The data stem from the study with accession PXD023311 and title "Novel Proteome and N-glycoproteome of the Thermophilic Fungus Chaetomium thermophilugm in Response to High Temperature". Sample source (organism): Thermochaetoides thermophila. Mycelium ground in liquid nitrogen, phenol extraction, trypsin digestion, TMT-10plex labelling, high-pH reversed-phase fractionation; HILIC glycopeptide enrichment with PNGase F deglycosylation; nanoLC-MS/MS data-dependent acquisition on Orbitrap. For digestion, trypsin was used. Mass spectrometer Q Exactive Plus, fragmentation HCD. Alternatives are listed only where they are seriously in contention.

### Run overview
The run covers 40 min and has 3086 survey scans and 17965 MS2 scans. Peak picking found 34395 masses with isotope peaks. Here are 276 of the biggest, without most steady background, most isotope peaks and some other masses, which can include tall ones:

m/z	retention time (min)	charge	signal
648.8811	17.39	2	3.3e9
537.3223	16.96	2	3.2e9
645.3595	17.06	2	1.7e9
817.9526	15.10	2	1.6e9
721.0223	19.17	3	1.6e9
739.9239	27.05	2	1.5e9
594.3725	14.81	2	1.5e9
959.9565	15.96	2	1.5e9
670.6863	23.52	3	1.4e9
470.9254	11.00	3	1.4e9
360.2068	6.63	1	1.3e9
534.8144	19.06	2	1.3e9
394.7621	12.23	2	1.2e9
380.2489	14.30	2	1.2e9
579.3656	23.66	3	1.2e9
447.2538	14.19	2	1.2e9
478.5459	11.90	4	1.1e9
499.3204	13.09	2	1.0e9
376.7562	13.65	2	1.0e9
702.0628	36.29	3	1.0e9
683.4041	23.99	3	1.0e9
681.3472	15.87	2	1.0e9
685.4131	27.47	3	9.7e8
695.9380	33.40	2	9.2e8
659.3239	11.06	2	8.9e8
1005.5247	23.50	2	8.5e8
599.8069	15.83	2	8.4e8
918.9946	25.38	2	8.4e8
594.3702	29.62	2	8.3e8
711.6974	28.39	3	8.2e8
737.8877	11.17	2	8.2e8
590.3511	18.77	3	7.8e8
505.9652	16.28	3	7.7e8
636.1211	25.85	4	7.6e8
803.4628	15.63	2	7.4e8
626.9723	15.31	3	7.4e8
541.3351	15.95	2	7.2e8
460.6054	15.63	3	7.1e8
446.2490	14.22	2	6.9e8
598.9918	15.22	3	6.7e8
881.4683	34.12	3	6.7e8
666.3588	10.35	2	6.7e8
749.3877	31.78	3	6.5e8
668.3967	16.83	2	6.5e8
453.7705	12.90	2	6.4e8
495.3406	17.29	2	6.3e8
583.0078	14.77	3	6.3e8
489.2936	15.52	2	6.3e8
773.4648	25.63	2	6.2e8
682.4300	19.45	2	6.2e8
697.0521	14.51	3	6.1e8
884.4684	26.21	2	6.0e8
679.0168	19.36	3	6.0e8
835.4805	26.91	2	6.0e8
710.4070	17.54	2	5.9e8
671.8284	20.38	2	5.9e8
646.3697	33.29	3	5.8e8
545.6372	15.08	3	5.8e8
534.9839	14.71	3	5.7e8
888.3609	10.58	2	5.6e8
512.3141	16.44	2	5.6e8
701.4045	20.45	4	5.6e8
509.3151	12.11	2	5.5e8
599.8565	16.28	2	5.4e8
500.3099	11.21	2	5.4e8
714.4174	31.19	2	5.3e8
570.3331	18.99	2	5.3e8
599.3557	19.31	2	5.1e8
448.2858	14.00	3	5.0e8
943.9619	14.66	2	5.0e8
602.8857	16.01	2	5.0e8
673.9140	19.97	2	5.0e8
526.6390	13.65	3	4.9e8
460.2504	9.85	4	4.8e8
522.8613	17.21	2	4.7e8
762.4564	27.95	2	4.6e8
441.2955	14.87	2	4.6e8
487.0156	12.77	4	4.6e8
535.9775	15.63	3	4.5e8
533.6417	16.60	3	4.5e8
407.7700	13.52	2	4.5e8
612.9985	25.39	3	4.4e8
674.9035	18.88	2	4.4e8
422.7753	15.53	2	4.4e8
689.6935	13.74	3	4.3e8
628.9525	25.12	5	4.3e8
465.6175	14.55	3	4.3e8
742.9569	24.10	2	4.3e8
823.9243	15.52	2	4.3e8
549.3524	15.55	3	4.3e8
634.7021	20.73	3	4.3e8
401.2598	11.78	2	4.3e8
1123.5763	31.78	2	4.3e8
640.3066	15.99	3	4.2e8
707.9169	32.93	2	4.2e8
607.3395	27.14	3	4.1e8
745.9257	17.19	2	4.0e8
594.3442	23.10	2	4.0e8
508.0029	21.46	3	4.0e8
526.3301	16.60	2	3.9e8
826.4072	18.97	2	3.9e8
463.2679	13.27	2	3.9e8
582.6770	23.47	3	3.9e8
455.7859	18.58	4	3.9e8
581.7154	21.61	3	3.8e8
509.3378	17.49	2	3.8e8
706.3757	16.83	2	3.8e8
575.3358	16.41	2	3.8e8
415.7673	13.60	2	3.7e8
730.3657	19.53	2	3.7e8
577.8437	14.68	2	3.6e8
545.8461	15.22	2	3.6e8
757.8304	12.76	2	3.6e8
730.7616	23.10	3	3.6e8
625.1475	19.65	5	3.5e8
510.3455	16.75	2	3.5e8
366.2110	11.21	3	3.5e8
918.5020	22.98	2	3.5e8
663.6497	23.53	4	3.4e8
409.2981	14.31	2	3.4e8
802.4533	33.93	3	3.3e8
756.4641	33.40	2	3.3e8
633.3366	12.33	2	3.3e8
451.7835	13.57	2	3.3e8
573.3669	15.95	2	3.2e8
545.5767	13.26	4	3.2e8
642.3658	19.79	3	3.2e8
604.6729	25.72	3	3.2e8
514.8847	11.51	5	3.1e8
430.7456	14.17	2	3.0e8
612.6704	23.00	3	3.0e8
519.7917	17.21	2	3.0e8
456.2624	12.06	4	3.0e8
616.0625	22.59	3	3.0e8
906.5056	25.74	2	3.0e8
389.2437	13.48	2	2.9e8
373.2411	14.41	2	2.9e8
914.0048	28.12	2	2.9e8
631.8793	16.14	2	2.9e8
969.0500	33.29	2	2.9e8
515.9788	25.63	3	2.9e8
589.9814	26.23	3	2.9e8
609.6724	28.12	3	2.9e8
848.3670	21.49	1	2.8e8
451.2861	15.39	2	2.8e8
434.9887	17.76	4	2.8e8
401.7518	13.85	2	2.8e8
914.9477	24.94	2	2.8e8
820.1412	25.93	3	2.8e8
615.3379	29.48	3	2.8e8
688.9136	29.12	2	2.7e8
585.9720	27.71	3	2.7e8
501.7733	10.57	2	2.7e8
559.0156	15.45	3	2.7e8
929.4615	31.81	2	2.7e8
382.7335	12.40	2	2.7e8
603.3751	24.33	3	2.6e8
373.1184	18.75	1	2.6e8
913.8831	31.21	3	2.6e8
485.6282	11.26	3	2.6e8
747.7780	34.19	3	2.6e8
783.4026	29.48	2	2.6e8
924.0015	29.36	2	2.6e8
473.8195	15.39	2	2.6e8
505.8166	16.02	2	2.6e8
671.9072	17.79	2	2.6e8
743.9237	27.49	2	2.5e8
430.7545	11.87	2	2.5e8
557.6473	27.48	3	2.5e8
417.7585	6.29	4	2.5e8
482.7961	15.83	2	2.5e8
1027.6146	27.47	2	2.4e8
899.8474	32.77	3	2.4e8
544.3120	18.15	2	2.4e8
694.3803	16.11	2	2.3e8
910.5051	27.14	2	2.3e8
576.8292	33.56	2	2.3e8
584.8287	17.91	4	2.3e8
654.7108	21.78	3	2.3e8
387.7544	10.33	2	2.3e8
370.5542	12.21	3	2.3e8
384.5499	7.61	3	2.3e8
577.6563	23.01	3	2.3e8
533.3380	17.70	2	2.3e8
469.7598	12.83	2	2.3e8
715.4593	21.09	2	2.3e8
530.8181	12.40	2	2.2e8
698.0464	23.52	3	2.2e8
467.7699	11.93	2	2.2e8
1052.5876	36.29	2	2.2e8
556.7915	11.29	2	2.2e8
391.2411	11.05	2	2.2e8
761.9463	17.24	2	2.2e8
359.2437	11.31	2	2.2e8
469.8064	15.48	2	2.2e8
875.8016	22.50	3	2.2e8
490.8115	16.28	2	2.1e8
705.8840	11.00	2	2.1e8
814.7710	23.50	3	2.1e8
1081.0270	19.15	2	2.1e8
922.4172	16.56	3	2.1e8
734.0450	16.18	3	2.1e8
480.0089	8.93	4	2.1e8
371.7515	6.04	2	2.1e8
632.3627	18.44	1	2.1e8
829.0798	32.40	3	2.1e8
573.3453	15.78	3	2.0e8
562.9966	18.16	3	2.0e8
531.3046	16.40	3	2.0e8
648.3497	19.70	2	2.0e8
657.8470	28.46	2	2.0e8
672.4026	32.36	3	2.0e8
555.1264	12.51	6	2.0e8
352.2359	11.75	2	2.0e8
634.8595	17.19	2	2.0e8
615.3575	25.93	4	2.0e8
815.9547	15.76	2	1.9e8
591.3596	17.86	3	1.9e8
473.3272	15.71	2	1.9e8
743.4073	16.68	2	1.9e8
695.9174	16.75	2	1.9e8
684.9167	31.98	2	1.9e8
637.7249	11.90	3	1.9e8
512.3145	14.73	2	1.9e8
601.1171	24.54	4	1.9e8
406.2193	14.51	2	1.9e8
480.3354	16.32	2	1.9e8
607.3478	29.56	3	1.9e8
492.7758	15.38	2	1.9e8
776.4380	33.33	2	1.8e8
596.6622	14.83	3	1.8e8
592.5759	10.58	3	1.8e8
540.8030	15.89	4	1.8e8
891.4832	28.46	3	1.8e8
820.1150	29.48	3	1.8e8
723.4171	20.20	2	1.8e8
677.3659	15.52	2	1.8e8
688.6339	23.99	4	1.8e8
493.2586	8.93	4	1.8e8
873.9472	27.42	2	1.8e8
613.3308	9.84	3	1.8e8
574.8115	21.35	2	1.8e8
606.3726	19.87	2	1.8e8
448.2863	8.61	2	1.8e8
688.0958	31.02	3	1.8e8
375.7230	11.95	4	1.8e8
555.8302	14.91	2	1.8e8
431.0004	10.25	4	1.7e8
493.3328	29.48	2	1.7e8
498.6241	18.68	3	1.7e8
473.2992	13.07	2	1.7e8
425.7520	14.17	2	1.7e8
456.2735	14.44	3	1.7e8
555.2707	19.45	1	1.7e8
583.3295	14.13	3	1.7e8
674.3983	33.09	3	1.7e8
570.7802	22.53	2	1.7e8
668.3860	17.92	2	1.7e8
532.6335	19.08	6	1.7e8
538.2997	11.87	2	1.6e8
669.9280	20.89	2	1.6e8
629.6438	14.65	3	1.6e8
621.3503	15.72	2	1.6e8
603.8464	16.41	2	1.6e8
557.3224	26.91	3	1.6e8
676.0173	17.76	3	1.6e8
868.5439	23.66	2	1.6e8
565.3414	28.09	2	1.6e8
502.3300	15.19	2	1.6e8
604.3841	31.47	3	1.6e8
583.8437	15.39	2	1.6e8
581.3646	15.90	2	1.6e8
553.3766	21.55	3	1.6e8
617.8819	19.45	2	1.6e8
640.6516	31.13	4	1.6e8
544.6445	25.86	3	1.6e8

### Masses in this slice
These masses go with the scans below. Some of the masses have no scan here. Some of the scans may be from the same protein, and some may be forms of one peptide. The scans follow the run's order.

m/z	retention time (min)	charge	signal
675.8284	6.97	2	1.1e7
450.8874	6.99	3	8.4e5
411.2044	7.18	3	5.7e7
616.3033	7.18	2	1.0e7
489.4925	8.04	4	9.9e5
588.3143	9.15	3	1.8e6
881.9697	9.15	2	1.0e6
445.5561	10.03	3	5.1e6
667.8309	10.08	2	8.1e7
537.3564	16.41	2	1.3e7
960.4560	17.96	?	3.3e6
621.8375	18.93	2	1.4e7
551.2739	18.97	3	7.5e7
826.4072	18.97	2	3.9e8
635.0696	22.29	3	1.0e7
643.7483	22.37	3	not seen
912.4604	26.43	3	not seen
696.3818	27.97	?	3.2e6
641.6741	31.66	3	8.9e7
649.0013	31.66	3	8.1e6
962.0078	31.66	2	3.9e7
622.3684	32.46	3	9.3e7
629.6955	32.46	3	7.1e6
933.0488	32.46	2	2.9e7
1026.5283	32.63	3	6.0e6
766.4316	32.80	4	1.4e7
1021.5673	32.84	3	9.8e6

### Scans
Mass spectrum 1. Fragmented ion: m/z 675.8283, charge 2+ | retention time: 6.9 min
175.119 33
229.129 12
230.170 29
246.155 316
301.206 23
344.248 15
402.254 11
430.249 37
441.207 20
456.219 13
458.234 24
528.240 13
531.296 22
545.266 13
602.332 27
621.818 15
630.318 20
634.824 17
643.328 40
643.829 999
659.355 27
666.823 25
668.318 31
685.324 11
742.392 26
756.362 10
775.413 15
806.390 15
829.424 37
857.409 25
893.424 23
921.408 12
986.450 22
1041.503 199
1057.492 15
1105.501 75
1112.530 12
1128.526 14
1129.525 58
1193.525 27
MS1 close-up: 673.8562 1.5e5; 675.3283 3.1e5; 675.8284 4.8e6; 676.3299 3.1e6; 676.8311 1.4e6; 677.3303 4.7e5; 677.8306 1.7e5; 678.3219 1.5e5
Peak assignments:
m/z 175.119: y1
m/z 229.129: y2-NH3
m/z 230.170: tag ion
m/z 246.155: y2
m/z 301.206: b1
m/z 402.254: a2
m/z 430.249: b2
m/z 441.207: y4-NH3
m/z 458.234: y4
m/z 528.240: y5-NH3
m/z 531.296: b3
m/z 545.266: y5
m/z 602.332: b4
m/z 643.829: precursor-CH4SO++
m/z 659.355: b5
m/z 666.823: precursor-H2O++
m/z 685.324: y7-CH4SO
m/z 742.392: b6-CH4SO
m/z 756.362: y8-CH4SO
m/z 806.390: b6
m/z 829.424: b7-CH4SO
m/z 857.409: y9-CH4SO
m/z 893.424: b7
m/z 921.408: y9
m/z 986.450: y10-CH4SO
m/z 1041.503: b9-CH4SO
m/z 1105.501: b9
Proposed peptide: [TMT6plex]-AETAGM[Oxidation]SPDAR
Conf.: 99%

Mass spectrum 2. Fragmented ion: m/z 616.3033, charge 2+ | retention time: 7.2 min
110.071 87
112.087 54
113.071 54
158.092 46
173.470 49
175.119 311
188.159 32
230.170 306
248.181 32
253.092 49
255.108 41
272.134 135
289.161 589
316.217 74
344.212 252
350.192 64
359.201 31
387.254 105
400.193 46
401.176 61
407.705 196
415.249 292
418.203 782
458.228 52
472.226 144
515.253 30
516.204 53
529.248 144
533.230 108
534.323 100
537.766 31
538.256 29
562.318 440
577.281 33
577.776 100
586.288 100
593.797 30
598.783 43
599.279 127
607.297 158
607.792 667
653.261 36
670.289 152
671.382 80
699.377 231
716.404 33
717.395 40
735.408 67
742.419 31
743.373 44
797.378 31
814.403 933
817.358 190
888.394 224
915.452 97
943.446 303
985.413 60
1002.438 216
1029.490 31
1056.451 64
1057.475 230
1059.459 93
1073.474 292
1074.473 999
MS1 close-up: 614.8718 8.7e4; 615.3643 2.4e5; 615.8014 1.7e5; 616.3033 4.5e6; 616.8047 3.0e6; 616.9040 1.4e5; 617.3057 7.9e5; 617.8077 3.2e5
Peak assignments:
m/z 110.071: Imm-H
m/z 112.087: Imm-R-NH3
m/z 158.092: y1-NH3
m/z 175.119: y1
m/z 230.170: tag ion
m/z 253.092: int(HD)
m/z 272.134: y2-NH3
m/z 289.161: y2
m/z 316.217: a1
m/z 344.212: b1
m/z 350.192: b4++
m/z 387.254: a2
m/z 400.193: y3-H2O
m/z 401.176: y3-NH3
m/z 407.705: b5++
m/z 415.249: b2
m/z 418.203: y3
m/z 472.226: b6++
m/z 516.204: y4-NH3
m/z 529.248: b7++
m/z 533.230: y4
m/z 534.323: a3
m/z 562.318: b3
m/z 607.297: precursor-H2O++
m/z 607.792: precursor-NH3++
m/z 653.261: y5-NH3
m/z 670.289: y5
m/z 671.382: a4
m/z 699.377: b4
m/z 797.378: b5-NH3
m/z 814.403: b5
m/z 817.358: y6
m/z 888.394: y7
m/z 915.452: a6
m/z 943.446: b6
Proposed peptide: [TMT6plex]-NAFHDENR
Conf.: 99%

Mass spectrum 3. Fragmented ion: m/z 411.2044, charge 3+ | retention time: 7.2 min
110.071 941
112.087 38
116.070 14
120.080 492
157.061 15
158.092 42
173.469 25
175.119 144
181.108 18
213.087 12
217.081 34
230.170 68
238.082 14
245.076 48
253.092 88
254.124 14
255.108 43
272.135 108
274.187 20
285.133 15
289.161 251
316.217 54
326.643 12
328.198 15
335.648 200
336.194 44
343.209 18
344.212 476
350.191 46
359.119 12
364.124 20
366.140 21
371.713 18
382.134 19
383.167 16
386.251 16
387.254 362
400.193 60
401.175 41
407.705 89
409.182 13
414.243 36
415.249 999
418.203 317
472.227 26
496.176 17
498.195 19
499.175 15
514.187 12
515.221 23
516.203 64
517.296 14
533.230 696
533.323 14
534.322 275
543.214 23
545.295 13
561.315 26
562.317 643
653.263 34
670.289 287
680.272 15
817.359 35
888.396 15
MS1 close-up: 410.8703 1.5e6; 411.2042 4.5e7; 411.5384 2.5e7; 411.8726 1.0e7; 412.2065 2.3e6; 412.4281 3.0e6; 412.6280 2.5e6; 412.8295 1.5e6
The same neutral mass as scan 2, in a different charge state and at about the same time. Recurring here: scan 2's b6++, y1, y2, y3, y4, y5, y6 and y7.
Peak assignments:
m/z 110.071: Imm-H
m/z 112.087: Imm-R-NH3
m/z 120.080: Imm-F
m/z 158.092: y1-NH3
m/z 175.119: y1
m/z 217.081: int(DE-CO)
m/z 230.170: tag ion
m/z 245.076: int(DE)
m/z 253.092: int(HD)
m/z 272.135: y2-NH3
m/z 285.133: int(FH)
m/z 289.161: y2
m/z 316.217: a1
m/z 326.643: y5-H2O++
m/z 335.648: y5++
m/z 344.212: b1
m/z 350.191: b4++
m/z 359.119: int(DEN)
m/z 364.124: int(HDE-H2O)
m/z 382.134: int(HDE)
m/z 387.254: a2
m/z 400.193: y3-H2O
m/z 401.175: y3-NH3
m/z 407.705: b5++
m/z 409.182: y6++
m/z 415.249: b2
m/z 418.203: y3
m/z 472.227: b6++
m/z 496.176: int(HDEN)
m/z 515.221: y4-H2O
m/z 516.203: y4-NH3
m/z 533.230: y4
m/z 534.322: a3
m/z 545.295: b3-NH3
m/z 562.317: b3
m/z 653.263: y5-NH3
m/z 670.289: y5
m/z 817.359: y6
m/z 888.396: y7
Proposed peptide: [TMT6plex]-NAFHDENR
Conf.: 99%

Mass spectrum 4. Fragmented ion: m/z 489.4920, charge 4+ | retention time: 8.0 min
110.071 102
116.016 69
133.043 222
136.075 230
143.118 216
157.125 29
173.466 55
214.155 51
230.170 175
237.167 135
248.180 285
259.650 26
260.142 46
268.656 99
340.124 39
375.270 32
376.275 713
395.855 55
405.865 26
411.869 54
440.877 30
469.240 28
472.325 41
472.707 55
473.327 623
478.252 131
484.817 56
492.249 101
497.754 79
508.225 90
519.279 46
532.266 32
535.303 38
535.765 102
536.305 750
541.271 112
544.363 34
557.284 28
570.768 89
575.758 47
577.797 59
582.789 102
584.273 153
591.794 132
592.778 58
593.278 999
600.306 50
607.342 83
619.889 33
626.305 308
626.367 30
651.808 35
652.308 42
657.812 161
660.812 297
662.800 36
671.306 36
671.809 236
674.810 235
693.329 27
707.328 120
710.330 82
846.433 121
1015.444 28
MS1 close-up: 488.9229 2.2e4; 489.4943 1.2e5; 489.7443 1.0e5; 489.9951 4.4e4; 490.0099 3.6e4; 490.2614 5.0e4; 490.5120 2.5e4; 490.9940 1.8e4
Peak assignments:
m/z 110.071: Imm-H
m/z 133.043: Imm-C(cam)
m/z 136.075: Imm-Y
m/z 230.170: tag ion
m/z 260.142: y2-NH3++
m/z 268.656: y2++
m/z 376.275: y1
m/z 473.327: a3
m/z 492.249: b6++
m/z 519.279: y2-NH3
m/z 535.765: b7++
m/z 536.305: y2
m/z 584.273: b8-H2O++
m/z 593.278: b8++
m/z 607.342: y3
m/z 674.810: b9++
m/z 710.330: b10++
Proposed peptide: [TMT6plex]-LASC[Carbamidomethyl]QH[Carbamidomethyl]SDYAC[Carbamidomethyl]K[TMT6plex]
Conf.: 30%

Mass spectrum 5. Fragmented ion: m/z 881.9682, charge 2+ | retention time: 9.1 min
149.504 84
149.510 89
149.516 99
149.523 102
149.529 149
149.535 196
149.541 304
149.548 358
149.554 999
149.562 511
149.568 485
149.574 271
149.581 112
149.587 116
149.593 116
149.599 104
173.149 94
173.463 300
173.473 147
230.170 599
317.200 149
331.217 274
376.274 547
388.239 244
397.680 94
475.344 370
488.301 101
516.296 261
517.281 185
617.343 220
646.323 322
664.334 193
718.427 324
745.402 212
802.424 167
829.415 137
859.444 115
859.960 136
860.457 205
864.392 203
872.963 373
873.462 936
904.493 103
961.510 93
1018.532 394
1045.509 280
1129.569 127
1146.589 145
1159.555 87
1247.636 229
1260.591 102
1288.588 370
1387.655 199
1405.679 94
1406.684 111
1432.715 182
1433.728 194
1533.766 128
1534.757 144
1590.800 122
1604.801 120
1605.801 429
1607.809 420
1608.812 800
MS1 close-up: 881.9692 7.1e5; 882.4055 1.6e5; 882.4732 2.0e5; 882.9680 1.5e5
Peak assignments:
m/z 230.170: tag ion
m/z 331.217: b1
m/z 376.274: y1
m/z 388.239: b2
m/z 475.344: y2
m/z 488.301: a3
m/z 516.296: b3
m/z 617.343: b4
m/z 718.427: y5
m/z 745.402: b5
m/z 802.424: b6
m/z 859.444: b7
m/z 872.963: precursor-H2O++
m/z 873.462: precursor-NH3++
m/z 904.493: y7
m/z 961.510: y8
m/z 1018.532: y9
m/z 1045.509: b9
m/z 1129.569: y10-NH3
m/z 1146.589: y10
m/z 1159.555: b11
m/z 1247.636: y11
m/z 1260.591: a12
m/z 1288.588: b12
m/z 1387.655: b13
m/z 1432.715: y13
m/z 1433.728: y13 iso1
Proposed peptide: [TMT6plex]-TGQTQGGGEGGEVK[TMT6plex]
Conf.: 99%

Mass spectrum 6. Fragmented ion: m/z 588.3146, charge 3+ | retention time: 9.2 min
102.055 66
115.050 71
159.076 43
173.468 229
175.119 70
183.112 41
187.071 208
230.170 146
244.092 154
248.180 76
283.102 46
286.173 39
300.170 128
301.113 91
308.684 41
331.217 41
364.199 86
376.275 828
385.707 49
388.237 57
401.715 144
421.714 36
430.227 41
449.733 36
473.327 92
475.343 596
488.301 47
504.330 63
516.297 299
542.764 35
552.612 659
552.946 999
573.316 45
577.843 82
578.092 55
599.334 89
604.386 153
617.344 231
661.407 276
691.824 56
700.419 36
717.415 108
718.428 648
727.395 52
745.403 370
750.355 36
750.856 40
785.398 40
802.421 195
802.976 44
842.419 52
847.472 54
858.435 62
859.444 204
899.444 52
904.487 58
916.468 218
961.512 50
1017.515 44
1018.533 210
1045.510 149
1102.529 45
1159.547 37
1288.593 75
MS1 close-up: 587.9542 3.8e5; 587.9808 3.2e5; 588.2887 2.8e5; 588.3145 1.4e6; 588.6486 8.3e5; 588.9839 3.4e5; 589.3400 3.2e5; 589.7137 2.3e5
Same neutral mass as scan 5, in a different charge state and at about the same time. Shared peaks include that scan's b11, b12, y1, y2, y5, y7, y8 and y9.
Peak assignments:
m/z 102.055: Imm-E
m/z 115.050: int(GG)
m/z 159.076: int(GE-CO)
m/z 187.071: int(GE)
m/z 230.170: tag ion
m/z 244.092: int(GGE)
m/z 301.113: int(GGGE)
m/z 331.217: b1
m/z 376.275: y1
m/z 388.237: b2
m/z 475.343: y2
m/z 488.301: a3
m/z 516.297: b3
m/z 599.334: b4-H2O
m/z 604.386: y3
m/z 617.344: b4
m/z 661.407: y4
m/z 700.419: y5-H2O
m/z 718.428: y5
m/z 727.395: b5-H2O
m/z 745.403: b5
m/z 785.398: b6-NH3
m/z 802.421: b6
m/z 842.419: b7-NH3
m/z 847.472: y6
m/z 859.444: b7
m/z 899.444: b8-NH3
m/z 904.487: y7
m/z 916.468: b8
m/z 961.512: y8
m/z 1017.515: a9
m/z 1018.533: y9
m/z 1045.510: b9
m/z 1102.529: b10
m/z 1159.547: b11
m/z 1288.593: b12
Proposed peptide: [TMT6plex]-TGQTQGGGEGGEVK[TMT6plex]
Conf.: 99%

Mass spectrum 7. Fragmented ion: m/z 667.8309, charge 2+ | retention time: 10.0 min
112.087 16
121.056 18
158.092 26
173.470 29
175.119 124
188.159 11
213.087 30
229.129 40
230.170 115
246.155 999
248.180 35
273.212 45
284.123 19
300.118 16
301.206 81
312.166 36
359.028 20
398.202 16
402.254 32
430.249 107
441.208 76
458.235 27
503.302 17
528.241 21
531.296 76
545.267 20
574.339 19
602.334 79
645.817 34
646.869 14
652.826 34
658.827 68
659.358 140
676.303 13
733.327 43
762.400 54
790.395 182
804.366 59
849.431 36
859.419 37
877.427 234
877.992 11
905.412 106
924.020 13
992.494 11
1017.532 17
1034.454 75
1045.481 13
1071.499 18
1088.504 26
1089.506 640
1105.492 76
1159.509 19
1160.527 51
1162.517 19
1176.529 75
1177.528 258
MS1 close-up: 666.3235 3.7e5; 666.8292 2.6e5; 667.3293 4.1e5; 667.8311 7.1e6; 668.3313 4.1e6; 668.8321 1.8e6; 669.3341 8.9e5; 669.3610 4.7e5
Relative to scan 1, the neutral mass is about 15.99 Da lighter. Shared peaks include that scan's b2, b3, b4, b5, y1, y2, y4 and y5. Shifted by that mass: that scan's b6 to 790.395, b7 to 877.427, b9 to 1089.506, y9 to 905.412.
Peak assignments:
m/z 112.087: Imm-R-NH3
m/z 158.092: y1-NH3
m/z 175.119: y1
m/z 213.087: int(PD)
m/z 229.129: y2-NH3
m/z 230.170: tag ion
m/z 246.155: y2
m/z 273.212: a1
m/z 284.123: int(PDA)
m/z 300.118: int(SPD)
m/z 301.206: b1
m/z 402.254: a2
m/z 430.249: b2
m/z 441.208: y4-NH3
m/z 458.235: y4
m/z 503.302: a3
m/z 528.241: y5-NH3
m/z 531.296: b3
m/z 545.267: y5
m/z 574.339: a4
m/z 602.334: b4
m/z 658.827: precursor-H2O++
m/z 659.358: b5
m/z 676.303: y6
m/z 733.327: y7
m/z 762.400: a6
m/z 790.395: b6
m/z 804.366: y8
m/z 849.431: a7
m/z 859.419: b7-H2O
m/z 877.427: b7
m/z 905.412: y9
m/z 1034.454: y10
m/z 1071.499: b9-H2O
m/z 1089.506: b9
Proposed peptide: [TMT6plex]-AETAGMSPDAR
Conf.: 99%

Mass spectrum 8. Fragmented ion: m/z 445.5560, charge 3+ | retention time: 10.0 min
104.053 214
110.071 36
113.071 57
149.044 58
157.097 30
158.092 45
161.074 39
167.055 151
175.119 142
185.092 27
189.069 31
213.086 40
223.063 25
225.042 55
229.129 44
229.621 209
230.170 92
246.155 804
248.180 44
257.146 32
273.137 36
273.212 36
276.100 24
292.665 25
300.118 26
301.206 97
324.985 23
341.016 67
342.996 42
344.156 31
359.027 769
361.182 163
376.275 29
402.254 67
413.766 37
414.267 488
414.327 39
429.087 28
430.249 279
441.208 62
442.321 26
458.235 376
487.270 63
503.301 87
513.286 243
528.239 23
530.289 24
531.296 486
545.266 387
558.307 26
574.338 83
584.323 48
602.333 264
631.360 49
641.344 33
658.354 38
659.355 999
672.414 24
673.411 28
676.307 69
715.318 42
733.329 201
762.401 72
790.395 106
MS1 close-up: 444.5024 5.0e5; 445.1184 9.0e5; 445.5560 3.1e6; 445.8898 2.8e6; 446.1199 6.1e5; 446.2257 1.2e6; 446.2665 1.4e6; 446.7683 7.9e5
The same neutral mass as scan 7, at another charge and at about the same time. Recurring here: that scan's b5, b6, y1, y2, y4, y5, y6 and y7.
Peak assignments:
m/z 104.053: Imm-M
m/z 157.097: int(SP-CO)
m/z 158.092: y1-NH3
m/z 161.074: int(GM-CO)
m/z 175.119: y1
m/z 185.092: int(SP)
m/z 189.069: int(GM)
m/z 213.086: int(PD)
m/z 229.129: y2-NH3
m/z 229.621: y4++
m/z 230.170: tag ion
m/z 246.155: y2
m/z 273.137: y5++
m/z 273.212: a1
m/z 276.100: int(GMS)
m/z 300.118: int(SPD)
m/z 301.206: b1
m/z 344.156: y3-NH3
m/z 361.182: y3
m/z 402.254: a2
m/z 430.249: b2
m/z 441.208: y4-NH3
m/z 458.235: y4
m/z 503.301: a3
m/z 513.286: b3-H2O
m/z 528.239: y5-NH3
m/z 531.296: b3
m/z 545.266: y5
m/z 574.338: a4
m/z 584.323: b4-H2O
m/z 602.333: b4
m/z 631.360: a5
m/z 641.344: b5-H2O
m/z 659.355: b5
m/z 676.307: y6
m/z 715.318: y7-H2O
m/z 733.329: y7
m/z 762.401: a6
m/z 790.395: b6
Proposed peptide: [TMT6plex]-AETAGMSPDAR
Conf.: 99%

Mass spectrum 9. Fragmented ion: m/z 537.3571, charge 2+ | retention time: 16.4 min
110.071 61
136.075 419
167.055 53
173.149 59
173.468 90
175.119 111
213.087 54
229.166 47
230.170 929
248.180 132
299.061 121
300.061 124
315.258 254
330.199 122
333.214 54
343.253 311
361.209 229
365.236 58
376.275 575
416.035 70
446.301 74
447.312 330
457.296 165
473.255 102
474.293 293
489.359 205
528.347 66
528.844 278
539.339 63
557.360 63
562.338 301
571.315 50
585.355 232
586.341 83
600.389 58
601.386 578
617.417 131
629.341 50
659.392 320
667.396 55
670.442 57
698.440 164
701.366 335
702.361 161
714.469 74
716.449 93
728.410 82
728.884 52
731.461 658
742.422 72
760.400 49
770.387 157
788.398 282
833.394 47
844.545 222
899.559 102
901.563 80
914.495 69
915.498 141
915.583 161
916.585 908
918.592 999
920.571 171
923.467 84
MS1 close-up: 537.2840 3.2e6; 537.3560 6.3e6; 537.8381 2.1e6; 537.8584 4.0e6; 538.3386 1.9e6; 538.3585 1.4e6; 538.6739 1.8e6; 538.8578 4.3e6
Peak assignments:
m/z 230.170: tag ion
m/z 315.258: a1
m/z 343.253: b1
m/z 376.275: y1
m/z 447.312: y2
m/z 457.296: b3
m/z 528.347: precursor-H2O++
m/z 528.844: precursor-NH3++
m/z 600.389: y4-NH3
m/z 617.417: y4
m/z 670.442: a6
m/z 698.440: b6
m/z 731.461: y6
Proposed peptide: [TMT6plex]-IGGLGAK[TMT6plex]
Conf.: 75%

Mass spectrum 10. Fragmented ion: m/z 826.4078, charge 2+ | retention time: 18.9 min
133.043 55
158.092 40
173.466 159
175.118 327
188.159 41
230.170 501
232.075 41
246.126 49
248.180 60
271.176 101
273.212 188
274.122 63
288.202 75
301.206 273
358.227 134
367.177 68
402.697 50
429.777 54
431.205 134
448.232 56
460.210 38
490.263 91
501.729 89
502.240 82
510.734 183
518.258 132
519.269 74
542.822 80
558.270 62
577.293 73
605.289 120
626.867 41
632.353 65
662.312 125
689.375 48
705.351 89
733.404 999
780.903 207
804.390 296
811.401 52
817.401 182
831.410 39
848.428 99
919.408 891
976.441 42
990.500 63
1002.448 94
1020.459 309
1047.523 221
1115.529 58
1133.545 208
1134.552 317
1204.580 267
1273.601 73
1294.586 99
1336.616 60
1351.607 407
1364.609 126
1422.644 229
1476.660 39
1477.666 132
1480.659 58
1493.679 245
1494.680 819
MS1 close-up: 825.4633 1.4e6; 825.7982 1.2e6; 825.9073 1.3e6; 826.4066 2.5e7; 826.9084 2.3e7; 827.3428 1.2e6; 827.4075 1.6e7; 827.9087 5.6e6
Peak assignments:
m/z 133.043: Imm-C(cam)
m/z 158.092: y1-NH3
m/z 175.118: y1
m/z 230.170: tag ion
m/z 232.075: int(AC[Carbamidomethyl])
m/z 246.126: int(C[Carbamidomethyl]L-CO)
m/z 271.176: y2-NH3
m/z 273.212: a1
m/z 274.122: int(C[Carbamidomethyl]L)
m/z 288.202: y2
m/z 301.206: b1
m/z 358.227: b2
m/z 431.205: y3-NH3
m/z 448.232: y3
m/z 490.263: a3
m/z 502.240: y4-NH3
m/z 518.258: b3
m/z 519.269: y4
m/z 577.293: a4
m/z 605.289: b4
m/z 632.353: y5
m/z 662.312: b5
m/z 733.404: y6
m/z 804.390: b7
m/z 817.401: precursor-H2O++
m/z 848.428: y7
m/z 919.408: b8
m/z 990.500: y9
m/z 1002.448: b9-H2O
m/z 1020.459: b9
m/z 1047.523: y10
m/z 1115.529: b10-H2O
m/z 1133.545: b10
m/z 1134.552: y11
m/z 1204.580: b11
m/z 1294.586: y12
m/z 1336.616: a12
m/z 1351.607: y13
m/z 1364.609: b12
Proposed peptide: [TMT6plex]-AGC[Carbamidomethyl]SGAADTLAC[Carbamidomethyl]LR
Conf.: 99%

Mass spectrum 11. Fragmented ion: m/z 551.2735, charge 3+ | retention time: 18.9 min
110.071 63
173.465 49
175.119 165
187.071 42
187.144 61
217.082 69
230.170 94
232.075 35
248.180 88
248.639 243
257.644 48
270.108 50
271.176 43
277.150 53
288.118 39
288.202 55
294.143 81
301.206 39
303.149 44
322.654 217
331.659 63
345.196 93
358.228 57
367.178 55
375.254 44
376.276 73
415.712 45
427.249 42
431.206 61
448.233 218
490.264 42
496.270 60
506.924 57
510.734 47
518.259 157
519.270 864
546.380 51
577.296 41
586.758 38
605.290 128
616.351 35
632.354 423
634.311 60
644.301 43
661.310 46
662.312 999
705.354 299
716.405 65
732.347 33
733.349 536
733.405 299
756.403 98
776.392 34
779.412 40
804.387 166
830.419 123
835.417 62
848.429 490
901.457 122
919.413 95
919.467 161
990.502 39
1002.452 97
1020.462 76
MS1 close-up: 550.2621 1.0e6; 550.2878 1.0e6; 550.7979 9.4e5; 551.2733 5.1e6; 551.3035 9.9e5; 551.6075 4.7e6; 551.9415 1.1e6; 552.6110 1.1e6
Same neutral mass as scan 10, at another charge and at about the same time. Shared peaks include scan 10's y1, y2, y3, y4, y5, y6, y7 and y9.
Peak assignments:
m/z 175.119: y1
m/z 187.071: int(AD)
m/z 217.082: int(DT)
m/z 230.170: tag ion
m/z 232.075: int(AC[Carbamidomethyl])
m/z 270.108: int(ADT-H2O)
m/z 271.176: y2-NH3
m/z 288.118: int(ADT)
m/z 288.202: y2
m/z 301.206: b1
m/z 358.228: b2
m/z 415.712: y7-H2O++
m/z 431.206: y3-NH3
m/z 448.233: y3
m/z 490.264: a3
m/z 518.259: b3
m/z 519.270: y4
m/z 577.296: a4
m/z 605.290: b4
m/z 632.354: y5
m/z 644.301: b5-H2O
m/z 662.312: b5
m/z 705.354: a6
m/z 733.349: b6
m/z 733.405: y6
m/z 776.392: a7
m/z 804.387: b7
m/z 830.419: y7-H2O
m/z 848.429: y7
m/z 901.457: y8-H2O
m/z 919.413: b8
m/z 919.467: y8
m/z 990.502: y9
m/z 1002.452: b9-H2O
m/z 1020.462: b9
Proposed peptide: [TMT6plex]-AGC[Carbamidomethyl]SGAADTLAC[Carbamidomethyl]LR
Conf.: 99%

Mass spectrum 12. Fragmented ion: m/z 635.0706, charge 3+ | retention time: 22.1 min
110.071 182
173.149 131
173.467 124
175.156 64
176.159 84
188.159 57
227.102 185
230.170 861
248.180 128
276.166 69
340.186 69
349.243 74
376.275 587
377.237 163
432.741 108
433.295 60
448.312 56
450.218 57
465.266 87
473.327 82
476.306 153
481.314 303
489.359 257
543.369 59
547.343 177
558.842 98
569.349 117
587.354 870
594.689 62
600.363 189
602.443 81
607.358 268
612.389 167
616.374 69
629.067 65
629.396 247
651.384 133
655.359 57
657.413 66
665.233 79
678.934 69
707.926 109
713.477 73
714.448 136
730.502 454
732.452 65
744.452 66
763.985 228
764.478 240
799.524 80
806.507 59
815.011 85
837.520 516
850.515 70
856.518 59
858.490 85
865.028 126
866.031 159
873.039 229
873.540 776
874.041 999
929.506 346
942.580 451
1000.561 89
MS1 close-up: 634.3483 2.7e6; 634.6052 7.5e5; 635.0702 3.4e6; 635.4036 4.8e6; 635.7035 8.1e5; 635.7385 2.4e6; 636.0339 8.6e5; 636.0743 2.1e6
Peak assignments:
m/z 230.170: tag ion
m/z 349.243: a1
m/z 376.275: y1
m/z 377.237: b1
m/z 448.312: a2
m/z 476.306: b2
m/z 489.359: y2
m/z 547.343: b3
m/z 587.354: b6++
m/z 602.443: y3
m/z 629.067: precursor-H2O+++
m/z 629.396: precursor-NH3+++
m/z 651.384: b7++
m/z 678.934: y7++
m/z 707.926: b8++
m/z 713.477: y4-NH3
m/z 714.448: y8++
m/z 730.502: y4
m/z 763.985: y9++
Proposed peptide: [TMT6plex]-FVAK[TMT6plex]PD[Carbamidomethyl]QLIK[TMT6plex]
Conf.: 60%

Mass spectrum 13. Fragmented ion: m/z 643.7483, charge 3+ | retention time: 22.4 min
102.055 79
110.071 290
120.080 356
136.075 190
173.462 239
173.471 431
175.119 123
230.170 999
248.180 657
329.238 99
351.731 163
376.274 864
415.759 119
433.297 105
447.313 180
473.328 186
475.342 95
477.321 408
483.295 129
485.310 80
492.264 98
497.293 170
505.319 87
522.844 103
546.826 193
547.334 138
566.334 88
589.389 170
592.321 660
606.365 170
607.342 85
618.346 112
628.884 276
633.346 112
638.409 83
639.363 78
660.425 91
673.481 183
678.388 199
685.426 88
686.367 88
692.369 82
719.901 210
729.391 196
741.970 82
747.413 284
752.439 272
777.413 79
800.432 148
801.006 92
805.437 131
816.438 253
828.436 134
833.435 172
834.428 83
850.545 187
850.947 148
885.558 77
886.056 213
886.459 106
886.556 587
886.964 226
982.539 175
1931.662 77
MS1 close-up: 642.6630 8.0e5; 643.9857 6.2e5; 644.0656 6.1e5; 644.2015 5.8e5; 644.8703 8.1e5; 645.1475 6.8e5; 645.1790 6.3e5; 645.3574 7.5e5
Peak assignments: none
Proposed peptide: no confident match

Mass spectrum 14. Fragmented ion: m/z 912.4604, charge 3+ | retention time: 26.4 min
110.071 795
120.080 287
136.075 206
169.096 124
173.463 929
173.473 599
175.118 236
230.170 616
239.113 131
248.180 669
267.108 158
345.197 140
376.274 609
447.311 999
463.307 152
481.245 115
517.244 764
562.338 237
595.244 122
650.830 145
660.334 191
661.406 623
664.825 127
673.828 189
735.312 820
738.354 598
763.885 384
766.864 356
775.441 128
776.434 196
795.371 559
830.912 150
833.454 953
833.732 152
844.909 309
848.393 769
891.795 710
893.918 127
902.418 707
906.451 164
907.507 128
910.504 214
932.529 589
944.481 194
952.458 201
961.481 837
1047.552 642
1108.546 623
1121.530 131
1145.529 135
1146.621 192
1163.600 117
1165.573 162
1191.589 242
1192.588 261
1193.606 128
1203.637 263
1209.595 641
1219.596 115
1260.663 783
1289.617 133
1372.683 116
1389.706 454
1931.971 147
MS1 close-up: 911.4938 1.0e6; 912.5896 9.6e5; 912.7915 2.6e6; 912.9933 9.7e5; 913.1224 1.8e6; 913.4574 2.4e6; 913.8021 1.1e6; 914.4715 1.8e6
Peak assignments:
m/z 110.071: Imm-H
m/z 120.080: Imm-F
m/z 230.170: tag ion
m/z 239.113: int(TH)
m/z 267.108: int(HE)
m/z 345.197: b1
m/z 376.274: y1
m/z 447.311: y2
m/z 517.244: b3
m/z 562.338: y3
m/z 661.406: y4
m/z 664.825: b9-H2O++
m/z 673.828: b9++
m/z 735.312: b4
m/z 738.354: b10++
m/z 763.885: y13++
m/z 766.864: b11++
m/z 776.434: y5
m/z 795.371: b12++
m/z 833.454: y6
m/z 844.909: b13++
m/z 848.393: b5
m/z 902.418: b14++
m/z 906.451: precursor-H2O+++
m/z 932.529: y7
m/z 944.481: y16++
m/z 961.481: b6
m/z 1047.552: y8
m/z 1108.546: b7
m/z 1146.621: y9
m/z 1191.589: b8-H2O
m/z 1192.588: b8-H2O iso1
m/z 1203.637: y10
m/z 1209.595: b8
m/z 1260.663: y11
m/z 1372.683: y12-NH3
m/z 1389.706: y12
Proposed peptide: [TMT6plex]-DGDW[Dioxidation]ILFTHEGGVDVGDVDAK[TMT6plex]
Conf.: 90%

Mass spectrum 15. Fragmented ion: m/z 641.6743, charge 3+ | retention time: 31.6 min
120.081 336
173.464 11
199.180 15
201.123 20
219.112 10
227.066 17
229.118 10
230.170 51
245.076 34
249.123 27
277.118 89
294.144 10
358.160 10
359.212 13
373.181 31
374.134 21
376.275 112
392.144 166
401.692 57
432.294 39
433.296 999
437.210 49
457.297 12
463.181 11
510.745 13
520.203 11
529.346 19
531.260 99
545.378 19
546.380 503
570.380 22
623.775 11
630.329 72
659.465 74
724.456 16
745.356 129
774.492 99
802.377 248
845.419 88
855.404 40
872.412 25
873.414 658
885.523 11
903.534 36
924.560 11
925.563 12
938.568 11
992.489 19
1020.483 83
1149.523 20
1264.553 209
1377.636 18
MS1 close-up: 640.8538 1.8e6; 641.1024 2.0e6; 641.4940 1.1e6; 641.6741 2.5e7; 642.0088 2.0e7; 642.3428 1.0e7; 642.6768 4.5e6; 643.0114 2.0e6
Peak assignments:
m/z 120.081: Imm-F
m/z 201.123: int(DL-CO)
m/z 219.112: int(AF)
m/z 227.066: int(ED-H2O)
m/z 229.118: int(DL)
m/z 230.170: tag ion
m/z 245.076: int(ED)
m/z 249.123: int(FE-CO)
m/z 277.118: int(FE)
m/z 358.160: int(EDL)
m/z 359.212: b1
m/z 374.134: int(FED-H2O)
m/z 376.275: y1
m/z 392.144: int(FED)
m/z 433.296: y2
m/z 463.181: int(AFED)
m/z 531.260: b3
m/z 546.380: y3
m/z 630.329: b4
m/z 659.465: y4
m/z 745.356: b5
m/z 774.492: y5
m/z 802.377: b6
m/z 845.419: a7
m/z 855.404: b7-H2O
m/z 873.414: b7
m/z 885.523: y6-H2O
m/z 903.534: y6
m/z 992.489: a8
m/z 1020.483: b8
m/z 1149.523: b9
m/z 1264.553: b10
m/z 1377.636: b11
Proposed peptide: [TMT6plex]-EGDVDGAFEDLIGK[TMT6plex]
Conf.: 99%

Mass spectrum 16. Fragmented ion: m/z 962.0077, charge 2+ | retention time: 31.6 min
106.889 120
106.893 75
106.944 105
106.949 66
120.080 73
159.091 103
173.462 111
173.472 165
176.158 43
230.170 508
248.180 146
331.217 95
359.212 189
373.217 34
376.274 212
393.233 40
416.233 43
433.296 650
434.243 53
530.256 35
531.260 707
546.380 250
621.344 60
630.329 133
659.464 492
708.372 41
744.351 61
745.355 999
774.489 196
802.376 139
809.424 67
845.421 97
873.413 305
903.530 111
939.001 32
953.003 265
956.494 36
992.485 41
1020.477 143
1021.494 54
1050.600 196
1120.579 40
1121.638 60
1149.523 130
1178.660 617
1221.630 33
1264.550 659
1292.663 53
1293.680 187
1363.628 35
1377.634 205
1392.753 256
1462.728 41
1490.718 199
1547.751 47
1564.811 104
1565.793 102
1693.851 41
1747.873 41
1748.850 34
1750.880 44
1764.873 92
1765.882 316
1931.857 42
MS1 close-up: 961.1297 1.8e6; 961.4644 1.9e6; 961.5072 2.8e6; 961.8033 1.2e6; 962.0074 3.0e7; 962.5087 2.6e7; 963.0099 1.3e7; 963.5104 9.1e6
The same neutral mass as scan 15, in a different charge state and at about the same time. Shared peaks include that scan's b10, b11, y1, y2, y3, y4, y5 and y6.
Peak assignments:
m/z 120.080: Imm-F
m/z 230.170: tag ion
m/z 331.217: a1
m/z 359.212: b1
m/z 376.274: y1
m/z 416.233: b2
m/z 433.296: y2
m/z 531.260: b3
m/z 546.380: y3
m/z 630.329: b4
m/z 659.464: y4
m/z 745.355: b5
m/z 774.489: y5
m/z 802.376: b6
m/z 845.421: a7
m/z 873.413: b7
m/z 903.530: y6
m/z 953.003: precursor-H2O++
m/z 992.485: a8
m/z 1020.477: b8
m/z 1050.600: y7
m/z 1121.638: y8
m/z 1149.523: b9
m/z 1178.660: y9
m/z 1264.550: b10
m/z 1293.680: y10
m/z 1377.634: b11
m/z 1392.753: y11
m/z 1462.728: a12
m/z 1490.718: b12
m/z 1547.751: b13
m/z 1564.811: y13
Proposed peptide: [TMT6plex]-EGDVDGAFEDLIGK[TMT6plex]
Conf.: 99%

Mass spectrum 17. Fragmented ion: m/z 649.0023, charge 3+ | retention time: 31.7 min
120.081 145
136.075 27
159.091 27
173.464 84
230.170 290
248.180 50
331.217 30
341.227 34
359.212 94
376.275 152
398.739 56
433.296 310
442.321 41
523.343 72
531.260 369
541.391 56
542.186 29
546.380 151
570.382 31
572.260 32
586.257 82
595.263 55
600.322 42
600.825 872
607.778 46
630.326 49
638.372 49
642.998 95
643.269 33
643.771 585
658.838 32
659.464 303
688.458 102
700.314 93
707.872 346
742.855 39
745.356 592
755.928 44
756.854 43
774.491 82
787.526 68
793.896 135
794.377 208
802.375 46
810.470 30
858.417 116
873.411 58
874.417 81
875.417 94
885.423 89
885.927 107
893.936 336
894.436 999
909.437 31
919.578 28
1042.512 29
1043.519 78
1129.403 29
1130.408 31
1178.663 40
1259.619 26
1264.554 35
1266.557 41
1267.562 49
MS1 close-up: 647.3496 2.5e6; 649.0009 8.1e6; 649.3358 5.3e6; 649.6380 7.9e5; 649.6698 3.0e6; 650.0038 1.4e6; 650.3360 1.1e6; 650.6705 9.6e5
Relative to scan 15, the neutral mass is about 21.98 Da heavier. Shared peaks include scan 15's b5, b6, b7, y1, y2, y3, y4 and y5.
Peak assignments:
m/z 120.081: Imm-F
m/z 230.170: tag ion
m/z 331.217: a1
m/z 359.212: b1
m/z 376.275: y1
m/z 433.296: y2
m/z 531.260: b3
m/z 546.380: y3
m/z 600.825: y9++
m/z 630.326: b4
m/z 642.998: precursor-H2O+++
m/z 659.464: y4
m/z 707.872: y11++
m/z 745.356: b5
m/z 774.491: y5
m/z 793.896: y13++
m/z 802.375: b6
m/z 873.411: b7
Proposed peptide: [TMT6plex]-EGDVDGAFEDLIGK[TMT6plex], carrying a sodium ion in place of a proton (+21.982 Da) at an undetermined site
Conf.: 90%

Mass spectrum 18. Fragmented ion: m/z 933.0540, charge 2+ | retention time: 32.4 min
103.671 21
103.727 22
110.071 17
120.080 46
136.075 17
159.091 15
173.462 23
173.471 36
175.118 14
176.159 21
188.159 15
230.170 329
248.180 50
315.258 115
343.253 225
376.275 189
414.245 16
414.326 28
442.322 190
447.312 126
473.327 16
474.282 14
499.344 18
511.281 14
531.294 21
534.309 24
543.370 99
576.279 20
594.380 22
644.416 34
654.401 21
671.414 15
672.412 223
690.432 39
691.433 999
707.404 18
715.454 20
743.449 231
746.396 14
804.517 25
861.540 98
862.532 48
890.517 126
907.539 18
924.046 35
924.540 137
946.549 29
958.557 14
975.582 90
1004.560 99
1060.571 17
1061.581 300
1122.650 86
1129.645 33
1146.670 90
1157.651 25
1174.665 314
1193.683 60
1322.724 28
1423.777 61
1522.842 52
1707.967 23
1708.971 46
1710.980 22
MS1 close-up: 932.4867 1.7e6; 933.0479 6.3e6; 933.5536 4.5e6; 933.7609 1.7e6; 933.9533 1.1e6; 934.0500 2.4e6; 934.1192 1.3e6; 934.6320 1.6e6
Peak assignments:
m/z 120.080: Imm-F
m/z 230.170: tag ion
m/z 315.258: a1
m/z 343.253: b1
m/z 376.275: y1
m/z 414.326: a2
m/z 442.322: b2
m/z 447.312: y2
m/z 543.370: b3
m/z 594.380: y3
m/z 644.416: a4
m/z 654.401: b4-H2O
m/z 672.412: b4
m/z 691.433: y4
m/z 715.454: a5
m/z 743.449: b5
m/z 804.517: y5
m/z 861.540: y6
m/z 890.517: b6
m/z 924.046: precursor-H2O++
m/z 924.540: precursor-NH3++
m/z 958.557: y7-NH3
m/z 975.582: y7
m/z 1004.560: b7
m/z 1061.581: b8
m/z 1122.650: y8
m/z 1146.670: a9
m/z 1174.665: b9
m/z 1193.683: y9
m/z 1322.724: y10
m/z 1423.777: y11
m/z 1522.842: y12
Proposed peptide: [TMT6plex]-IVTEAFNGIPFAK[TMT6plex]
Conf.: 90%

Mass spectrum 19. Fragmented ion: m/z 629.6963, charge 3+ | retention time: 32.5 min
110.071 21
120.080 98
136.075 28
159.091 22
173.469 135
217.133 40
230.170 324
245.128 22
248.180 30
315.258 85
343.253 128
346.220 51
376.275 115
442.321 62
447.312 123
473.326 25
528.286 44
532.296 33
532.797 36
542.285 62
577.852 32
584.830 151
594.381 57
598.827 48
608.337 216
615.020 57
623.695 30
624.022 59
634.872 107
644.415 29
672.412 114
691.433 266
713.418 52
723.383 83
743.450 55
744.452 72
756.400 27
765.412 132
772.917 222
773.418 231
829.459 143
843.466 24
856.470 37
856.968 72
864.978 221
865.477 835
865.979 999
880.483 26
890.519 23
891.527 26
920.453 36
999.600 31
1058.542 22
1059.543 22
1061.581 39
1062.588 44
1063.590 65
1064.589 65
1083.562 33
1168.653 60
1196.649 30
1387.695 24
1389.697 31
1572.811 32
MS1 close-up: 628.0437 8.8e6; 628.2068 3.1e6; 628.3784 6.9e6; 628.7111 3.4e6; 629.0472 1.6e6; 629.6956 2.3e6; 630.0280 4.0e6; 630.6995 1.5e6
Peak assignments: none
Proposed peptide: no peptide assigned

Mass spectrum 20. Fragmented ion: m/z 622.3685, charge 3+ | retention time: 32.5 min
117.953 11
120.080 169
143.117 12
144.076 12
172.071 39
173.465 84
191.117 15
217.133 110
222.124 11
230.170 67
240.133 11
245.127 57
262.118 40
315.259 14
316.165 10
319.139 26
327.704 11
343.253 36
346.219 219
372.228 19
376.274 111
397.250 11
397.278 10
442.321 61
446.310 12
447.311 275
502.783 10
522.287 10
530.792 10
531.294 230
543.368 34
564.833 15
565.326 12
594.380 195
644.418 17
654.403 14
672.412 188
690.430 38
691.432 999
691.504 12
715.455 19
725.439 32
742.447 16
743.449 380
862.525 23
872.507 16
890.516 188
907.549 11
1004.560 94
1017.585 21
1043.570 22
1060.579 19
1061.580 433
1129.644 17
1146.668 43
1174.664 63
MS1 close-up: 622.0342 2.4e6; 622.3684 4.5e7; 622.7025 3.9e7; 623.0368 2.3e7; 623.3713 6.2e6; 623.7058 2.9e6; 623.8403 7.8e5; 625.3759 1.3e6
Same neutral mass as scan 18, at another charge and at about the same time. The peaks in common include that scan's b6, b7, b8, b9, y1, y2, y3 and y4.
Peak assignments:
m/z 120.080: Imm-F
m/z 144.076: int(NG-CO)
m/z 172.071: int(NG)
m/z 217.133: int(PF-CO)
m/z 230.170: tag ion
m/z 245.127: int(PF)
m/z 262.118: int(FN)
m/z 315.259: a1
m/z 316.165: int(PFA)
m/z 319.139: int(FNG)
m/z 343.253: b1
m/z 346.219: y4++
m/z 376.274: y1
m/z 442.321: b2
m/z 447.311: y2
m/z 543.368: b3
m/z 594.380: y3
m/z 644.418: a4
m/z 654.403: b4-H2O
m/z 672.412: b4
m/z 691.432: y4
m/z 715.455: a5
m/z 725.439: b5-H2O
m/z 743.449: b5
m/z 862.525: a6
m/z 872.507: b6-H2O
m/z 890.516: b6
m/z 1004.560: b7
m/z 1043.570: b8-H2O
m/z 1061.580: b8
m/z 1146.668: a9
m/z 1174.664: b9
Proposed peptide: [TMT6plex]-IVTEAFNGIPFAK[TMT6plex]
Conf.: 99%

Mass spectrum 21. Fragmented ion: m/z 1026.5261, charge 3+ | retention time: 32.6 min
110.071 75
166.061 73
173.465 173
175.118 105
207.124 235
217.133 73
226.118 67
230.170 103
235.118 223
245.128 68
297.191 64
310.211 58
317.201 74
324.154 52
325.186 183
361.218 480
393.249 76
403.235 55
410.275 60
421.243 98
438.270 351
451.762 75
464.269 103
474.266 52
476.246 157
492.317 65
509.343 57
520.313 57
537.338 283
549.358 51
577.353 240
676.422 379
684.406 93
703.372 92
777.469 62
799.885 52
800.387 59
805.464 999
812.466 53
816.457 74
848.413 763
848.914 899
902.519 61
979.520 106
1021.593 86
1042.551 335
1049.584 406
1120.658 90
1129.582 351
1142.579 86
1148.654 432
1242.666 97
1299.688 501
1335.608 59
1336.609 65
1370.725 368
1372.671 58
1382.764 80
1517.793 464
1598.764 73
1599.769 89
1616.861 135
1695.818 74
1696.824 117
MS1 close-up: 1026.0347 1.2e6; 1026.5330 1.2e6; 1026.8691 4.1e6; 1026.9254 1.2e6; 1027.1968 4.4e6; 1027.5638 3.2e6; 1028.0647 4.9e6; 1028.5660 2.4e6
Peak assignments:
m/z 110.071: Imm-H
m/z 175.118: y1
m/z 207.124: int(PH-CO)
m/z 217.133: int(PF-CO)
m/z 230.170: tag ion
m/z 235.118: int(PH)
m/z 245.128: int(PF)
m/z 317.201: b1
m/z 324.154: int(PPE)
m/z 361.218: y3
m/z 464.269: b2
m/z 476.246: y4
m/z 549.358: a3
m/z 577.353: b3
m/z 676.422: b4
m/z 703.372: y6
m/z 777.469: a5
m/z 799.885: y13++
m/z 800.387: y13++ iso1
m/z 805.464: b5
m/z 816.457: y7
m/z 848.413: y14++
m/z 848.914: y14++ iso1
m/z 902.519: b6
m/z 979.520: y8
m/z 1021.593: a7
m/z 1049.584: b7
m/z 1120.658: a8
m/z 1142.579: y9
m/z 1148.654: b8
m/z 1372.671: y11
m/z 1382.764: b10
m/z 1598.764: y13
m/z 1599.769: y13 iso1
m/z 1695.818: y14
m/z 1696.824: y14 iso1
Proposed peptide: [TMT6plex]-SFLVEPFVPHPPETEYYININ[Deamidated]SVR
Conf.: 98%

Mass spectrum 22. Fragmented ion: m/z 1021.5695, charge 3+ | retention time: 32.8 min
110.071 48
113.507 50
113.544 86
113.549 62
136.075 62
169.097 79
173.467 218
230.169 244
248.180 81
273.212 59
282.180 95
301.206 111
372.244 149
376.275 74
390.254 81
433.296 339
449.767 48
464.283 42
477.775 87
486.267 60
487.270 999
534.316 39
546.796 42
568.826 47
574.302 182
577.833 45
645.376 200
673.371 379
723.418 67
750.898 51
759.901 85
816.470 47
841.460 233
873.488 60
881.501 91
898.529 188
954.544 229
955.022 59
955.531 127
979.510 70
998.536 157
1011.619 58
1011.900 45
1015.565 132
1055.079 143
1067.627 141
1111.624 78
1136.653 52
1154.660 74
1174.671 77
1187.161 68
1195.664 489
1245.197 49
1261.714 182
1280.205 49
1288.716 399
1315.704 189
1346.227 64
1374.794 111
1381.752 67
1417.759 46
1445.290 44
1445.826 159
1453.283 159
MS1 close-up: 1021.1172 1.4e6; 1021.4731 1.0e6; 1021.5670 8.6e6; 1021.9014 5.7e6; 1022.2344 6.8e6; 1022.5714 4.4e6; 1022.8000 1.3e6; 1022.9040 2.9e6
Peak assignments:
m/z 136.075: Imm-Y
m/z 169.097: int(PA)
m/z 230.169: tag ion
m/z 273.212: a1
m/z 282.180: int(PAI)
m/z 301.206: b1
m/z 372.244: b2
m/z 376.275: y1
m/z 433.296: y2
m/z 449.767: y6++
m/z 487.270: b3
m/z 574.302: b4
m/z 645.376: y4
m/z 673.371: b5
m/z 723.418: y11++
m/z 816.470: y13++
m/z 841.460: b7
m/z 873.488: y14++
m/z 881.501: y6-NH3
m/z 898.529: y6
m/z 954.544: b8
m/z 955.022: y15++
m/z 955.531: y15++ iso1
m/z 998.536: y16++
m/z 1011.619: y7
m/z 1015.565: precursor-H2O+++
m/z 1055.079: y17++
m/z 1067.627: b9
m/z 1111.624: y18++
m/z 1136.653: b10-H2O
m/z 1154.660: b10
m/z 1174.671: y8
m/z 1187.161: y20-NH3++
m/z 1195.664: y20++
m/z 1245.197: y21++
m/z 1261.714: y9
m/z 1280.205: y22-NH3++
m/z 1288.716: y22++
m/z 1315.704: b23++
m/z 1346.227: y23++
m/z 1374.794: y10
m/z 1381.752: y24++
m/z 1445.826: y11
Proposed peptide: [TMT6plex]-AAN[Deamidated]SVPAILSYNSVALSYLPRPDGK[TMT6plex]
Conf.: 99%

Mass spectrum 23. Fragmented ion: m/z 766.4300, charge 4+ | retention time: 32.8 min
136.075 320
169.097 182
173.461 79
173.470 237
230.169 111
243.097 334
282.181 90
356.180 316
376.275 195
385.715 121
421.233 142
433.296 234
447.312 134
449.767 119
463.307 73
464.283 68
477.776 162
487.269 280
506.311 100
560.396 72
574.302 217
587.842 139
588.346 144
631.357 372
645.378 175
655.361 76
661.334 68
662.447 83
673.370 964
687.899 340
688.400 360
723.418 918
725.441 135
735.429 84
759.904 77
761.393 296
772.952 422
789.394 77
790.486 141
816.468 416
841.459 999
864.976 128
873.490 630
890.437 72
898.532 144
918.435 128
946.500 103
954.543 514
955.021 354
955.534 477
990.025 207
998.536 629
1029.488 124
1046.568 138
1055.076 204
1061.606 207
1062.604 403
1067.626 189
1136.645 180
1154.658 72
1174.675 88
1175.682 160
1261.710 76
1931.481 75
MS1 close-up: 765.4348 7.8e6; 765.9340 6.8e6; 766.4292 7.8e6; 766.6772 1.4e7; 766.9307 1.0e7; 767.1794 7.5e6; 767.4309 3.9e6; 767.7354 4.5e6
The same neutral mass as scan 22, in a different charge state and at about the same time. The peaks in common include that scan's y8, y9, y11++, y13++, y14++, y15++, y16++ and y17++.
Peak assignments:
m/z 136.075: Imm-Y
m/z 169.097: int(PA)
m/z 230.169: tag ion
m/z 282.181: int(PAI)
m/z 376.275: y1
m/z 433.296: y2
m/z 449.767: y6++
m/z 487.269: b3
m/z 506.311: y7++
m/z 574.302: b4
m/z 587.842: y8++
m/z 588.346: y8++ iso1
m/z 631.357: y9++
m/z 645.378: y4
m/z 655.361: b5-H2O
m/z 673.370: b5
m/z 687.899: y10++
m/z 688.400: y10++ iso1
m/z 723.418: y11++
m/z 772.952: y12++
m/z 816.468: y13++
m/z 841.459: b7
m/z 864.976: y14-NH3++
m/z 873.490: y14++
m/z 898.532: y6
m/z 946.500: y15-NH3++
m/z 954.543: b8
m/z 955.021: y15++
m/z 990.025: y16-NH3++
m/z 998.536: y16++
m/z 1046.568: y17-NH3++
m/z 1055.076: y17++
m/z 1067.626: b9
m/z 1136.645: b10-H2O
m/z 1154.658: b10
m/z 1174.675: y8
m/z 1261.710: y9
Proposed peptide: [TMT6plex]-AAN[Deamidated]SVPAILSYNSVALSYLPRPDGK[TMT6plex]
Conf.: 95%

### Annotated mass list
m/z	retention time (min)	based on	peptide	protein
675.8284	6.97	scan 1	[TMT6plex]-AETAGM[Oxidation]SPDAR	Uncharacterized protein (G0S1W9)
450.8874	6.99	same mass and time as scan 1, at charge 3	[TMT6plex]-AETAGM[Oxidation]SPDAR	Uncharacterized protein (G0S1W9)
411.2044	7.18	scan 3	[TMT6plex]-NAFHDENR	Uncharacterized protein (G0S1W9)
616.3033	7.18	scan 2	[TMT6plex]-NAFHDENR	Uncharacterized protein (G0S1W9)
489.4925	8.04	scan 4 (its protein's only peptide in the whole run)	[TMT6plex]-LASC[Carbamidomethyl]QH[Carbamidomethyl]SDYAC[Carbamidomethyl]K[TMT6plex] (only a guess)	GPI anchored serine-threonine rich protein (G0S9L3), if the peptide is right (rests on one peptide)
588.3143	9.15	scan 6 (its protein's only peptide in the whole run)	[TMT6plex]-TGQTQGGGEGGEVK[TMT6plex]	NECAP PHear domain-containing protein (G0S443) (rests on one peptide)
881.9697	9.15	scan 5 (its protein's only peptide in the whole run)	[TMT6plex]-TGQTQGGGEGGEVK[TMT6plex]	NECAP PHear domain-containing protein (G0S443) (rests on one peptide)
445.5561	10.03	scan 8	[TMT6plex]-AETAGMSPDAR	Uncharacterized protein (G0S1W9)
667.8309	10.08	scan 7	[TMT6plex]-AETAGMSPDAR	Uncharacterized protein (G0S1W9)
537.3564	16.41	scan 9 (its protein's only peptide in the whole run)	[TMT6plex]-IGGLGAK[TMT6plex] (uncertain)	Swiss Army Knife RNA repair protein HAD domain-containing protein (G0SB46), if the peptide is right (rests on one peptide)
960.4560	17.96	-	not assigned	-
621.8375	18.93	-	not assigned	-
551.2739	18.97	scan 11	[TMT6plex]-AGC[Carbamidomethyl]SGAADTLAC[Carbamidomethyl]LR	Carboxylic ester hydrolase (G0S3E7)
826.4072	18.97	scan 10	[TMT6plex]-AGC[Carbamidomethyl]SGAADTLAC[Carbamidomethyl]LR	Carboxylic ester hydrolase (G0S3E7)
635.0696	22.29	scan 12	[TMT6plex]-FVAK[TMT6plex]PD[Carbamidomethyl]QLIK[TMT6plex] (uncertain)	ATP citrate synthase (G0S248), if the peptide is right
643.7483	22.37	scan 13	not assigned	-
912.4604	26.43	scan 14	[TMT6plex]-DGDW[Dioxidation]ILFTHEGGVDVGDVDAK[TMT6plex]	ATP citrate synthase (G0S248)
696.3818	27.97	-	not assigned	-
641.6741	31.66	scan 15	[TMT6plex]-EGDVDGAFEDLIGK[TMT6plex]	Uncharacterized protein (G0S1W9)
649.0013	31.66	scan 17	[TMT6plex]-EGDVDGAFEDLIGK[TMT6plex] + a sodium ion in place of a proton (+21.982 Da) (site open)	Uncharacterized protein (G0S1W9)
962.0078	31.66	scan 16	[TMT6plex]-EGDVDGAFEDLIGK[TMT6plex]	Uncharacterized protein (G0S1W9)
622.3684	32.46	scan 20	[TMT6plex]-IVTEAFNGIPFAK[TMT6plex]	Carboxylic ester hydrolase (G0S3E7)
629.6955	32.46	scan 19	not assigned	-
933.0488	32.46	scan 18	[TMT6plex]-IVTEAFNGIPFAK[TMT6plex]	Carboxylic ester hydrolase (G0S3E7)
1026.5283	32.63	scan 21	[TMT6plex]-SFLVEPFVPHPPETEYYININ[Deamidated]SVR	ATP citrate synthase (G0S248)
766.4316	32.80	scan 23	[TMT6plex]-AAN[Deamidated]SVPAILSYNSVALSYLPRPDGK[TMT6plex]	Carboxylic ester hydrolase (G0S3E7)
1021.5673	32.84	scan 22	[TMT6plex]-AAN[Deamidated]SVPAILSYNSVALSYLPRPDGK[TMT6plex]	Carboxylic ester hydrolase (G0S3E7)

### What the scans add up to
- Scans 1, 2, 3, 7, 8, 15, 16 and 17: 3 peptides of Uncharacterized protein (CTHT_0015110, G0S1W9, Chaetomium thermophilum). These scans cover residues 44-54, 90-103 and 178-185 of its 239 residues.
- Scans 10, 11, 18, 20, 22 and 23: 3 peptides of Carboxylic ester hydrolase (CTHT_0020750, G0S3E7, Chaetomium thermophilum). These scans cover residues 49-61, 296-309 and 319-343 of its 576 residues.
- Scans 14 and 21: 2 peptides of ATP citrate synthase (CTHT_0015970, G0S248, Chaetomium thermophilum). These scans cover residues 123-167 of its 489 residues. Scan 12 may belong here too.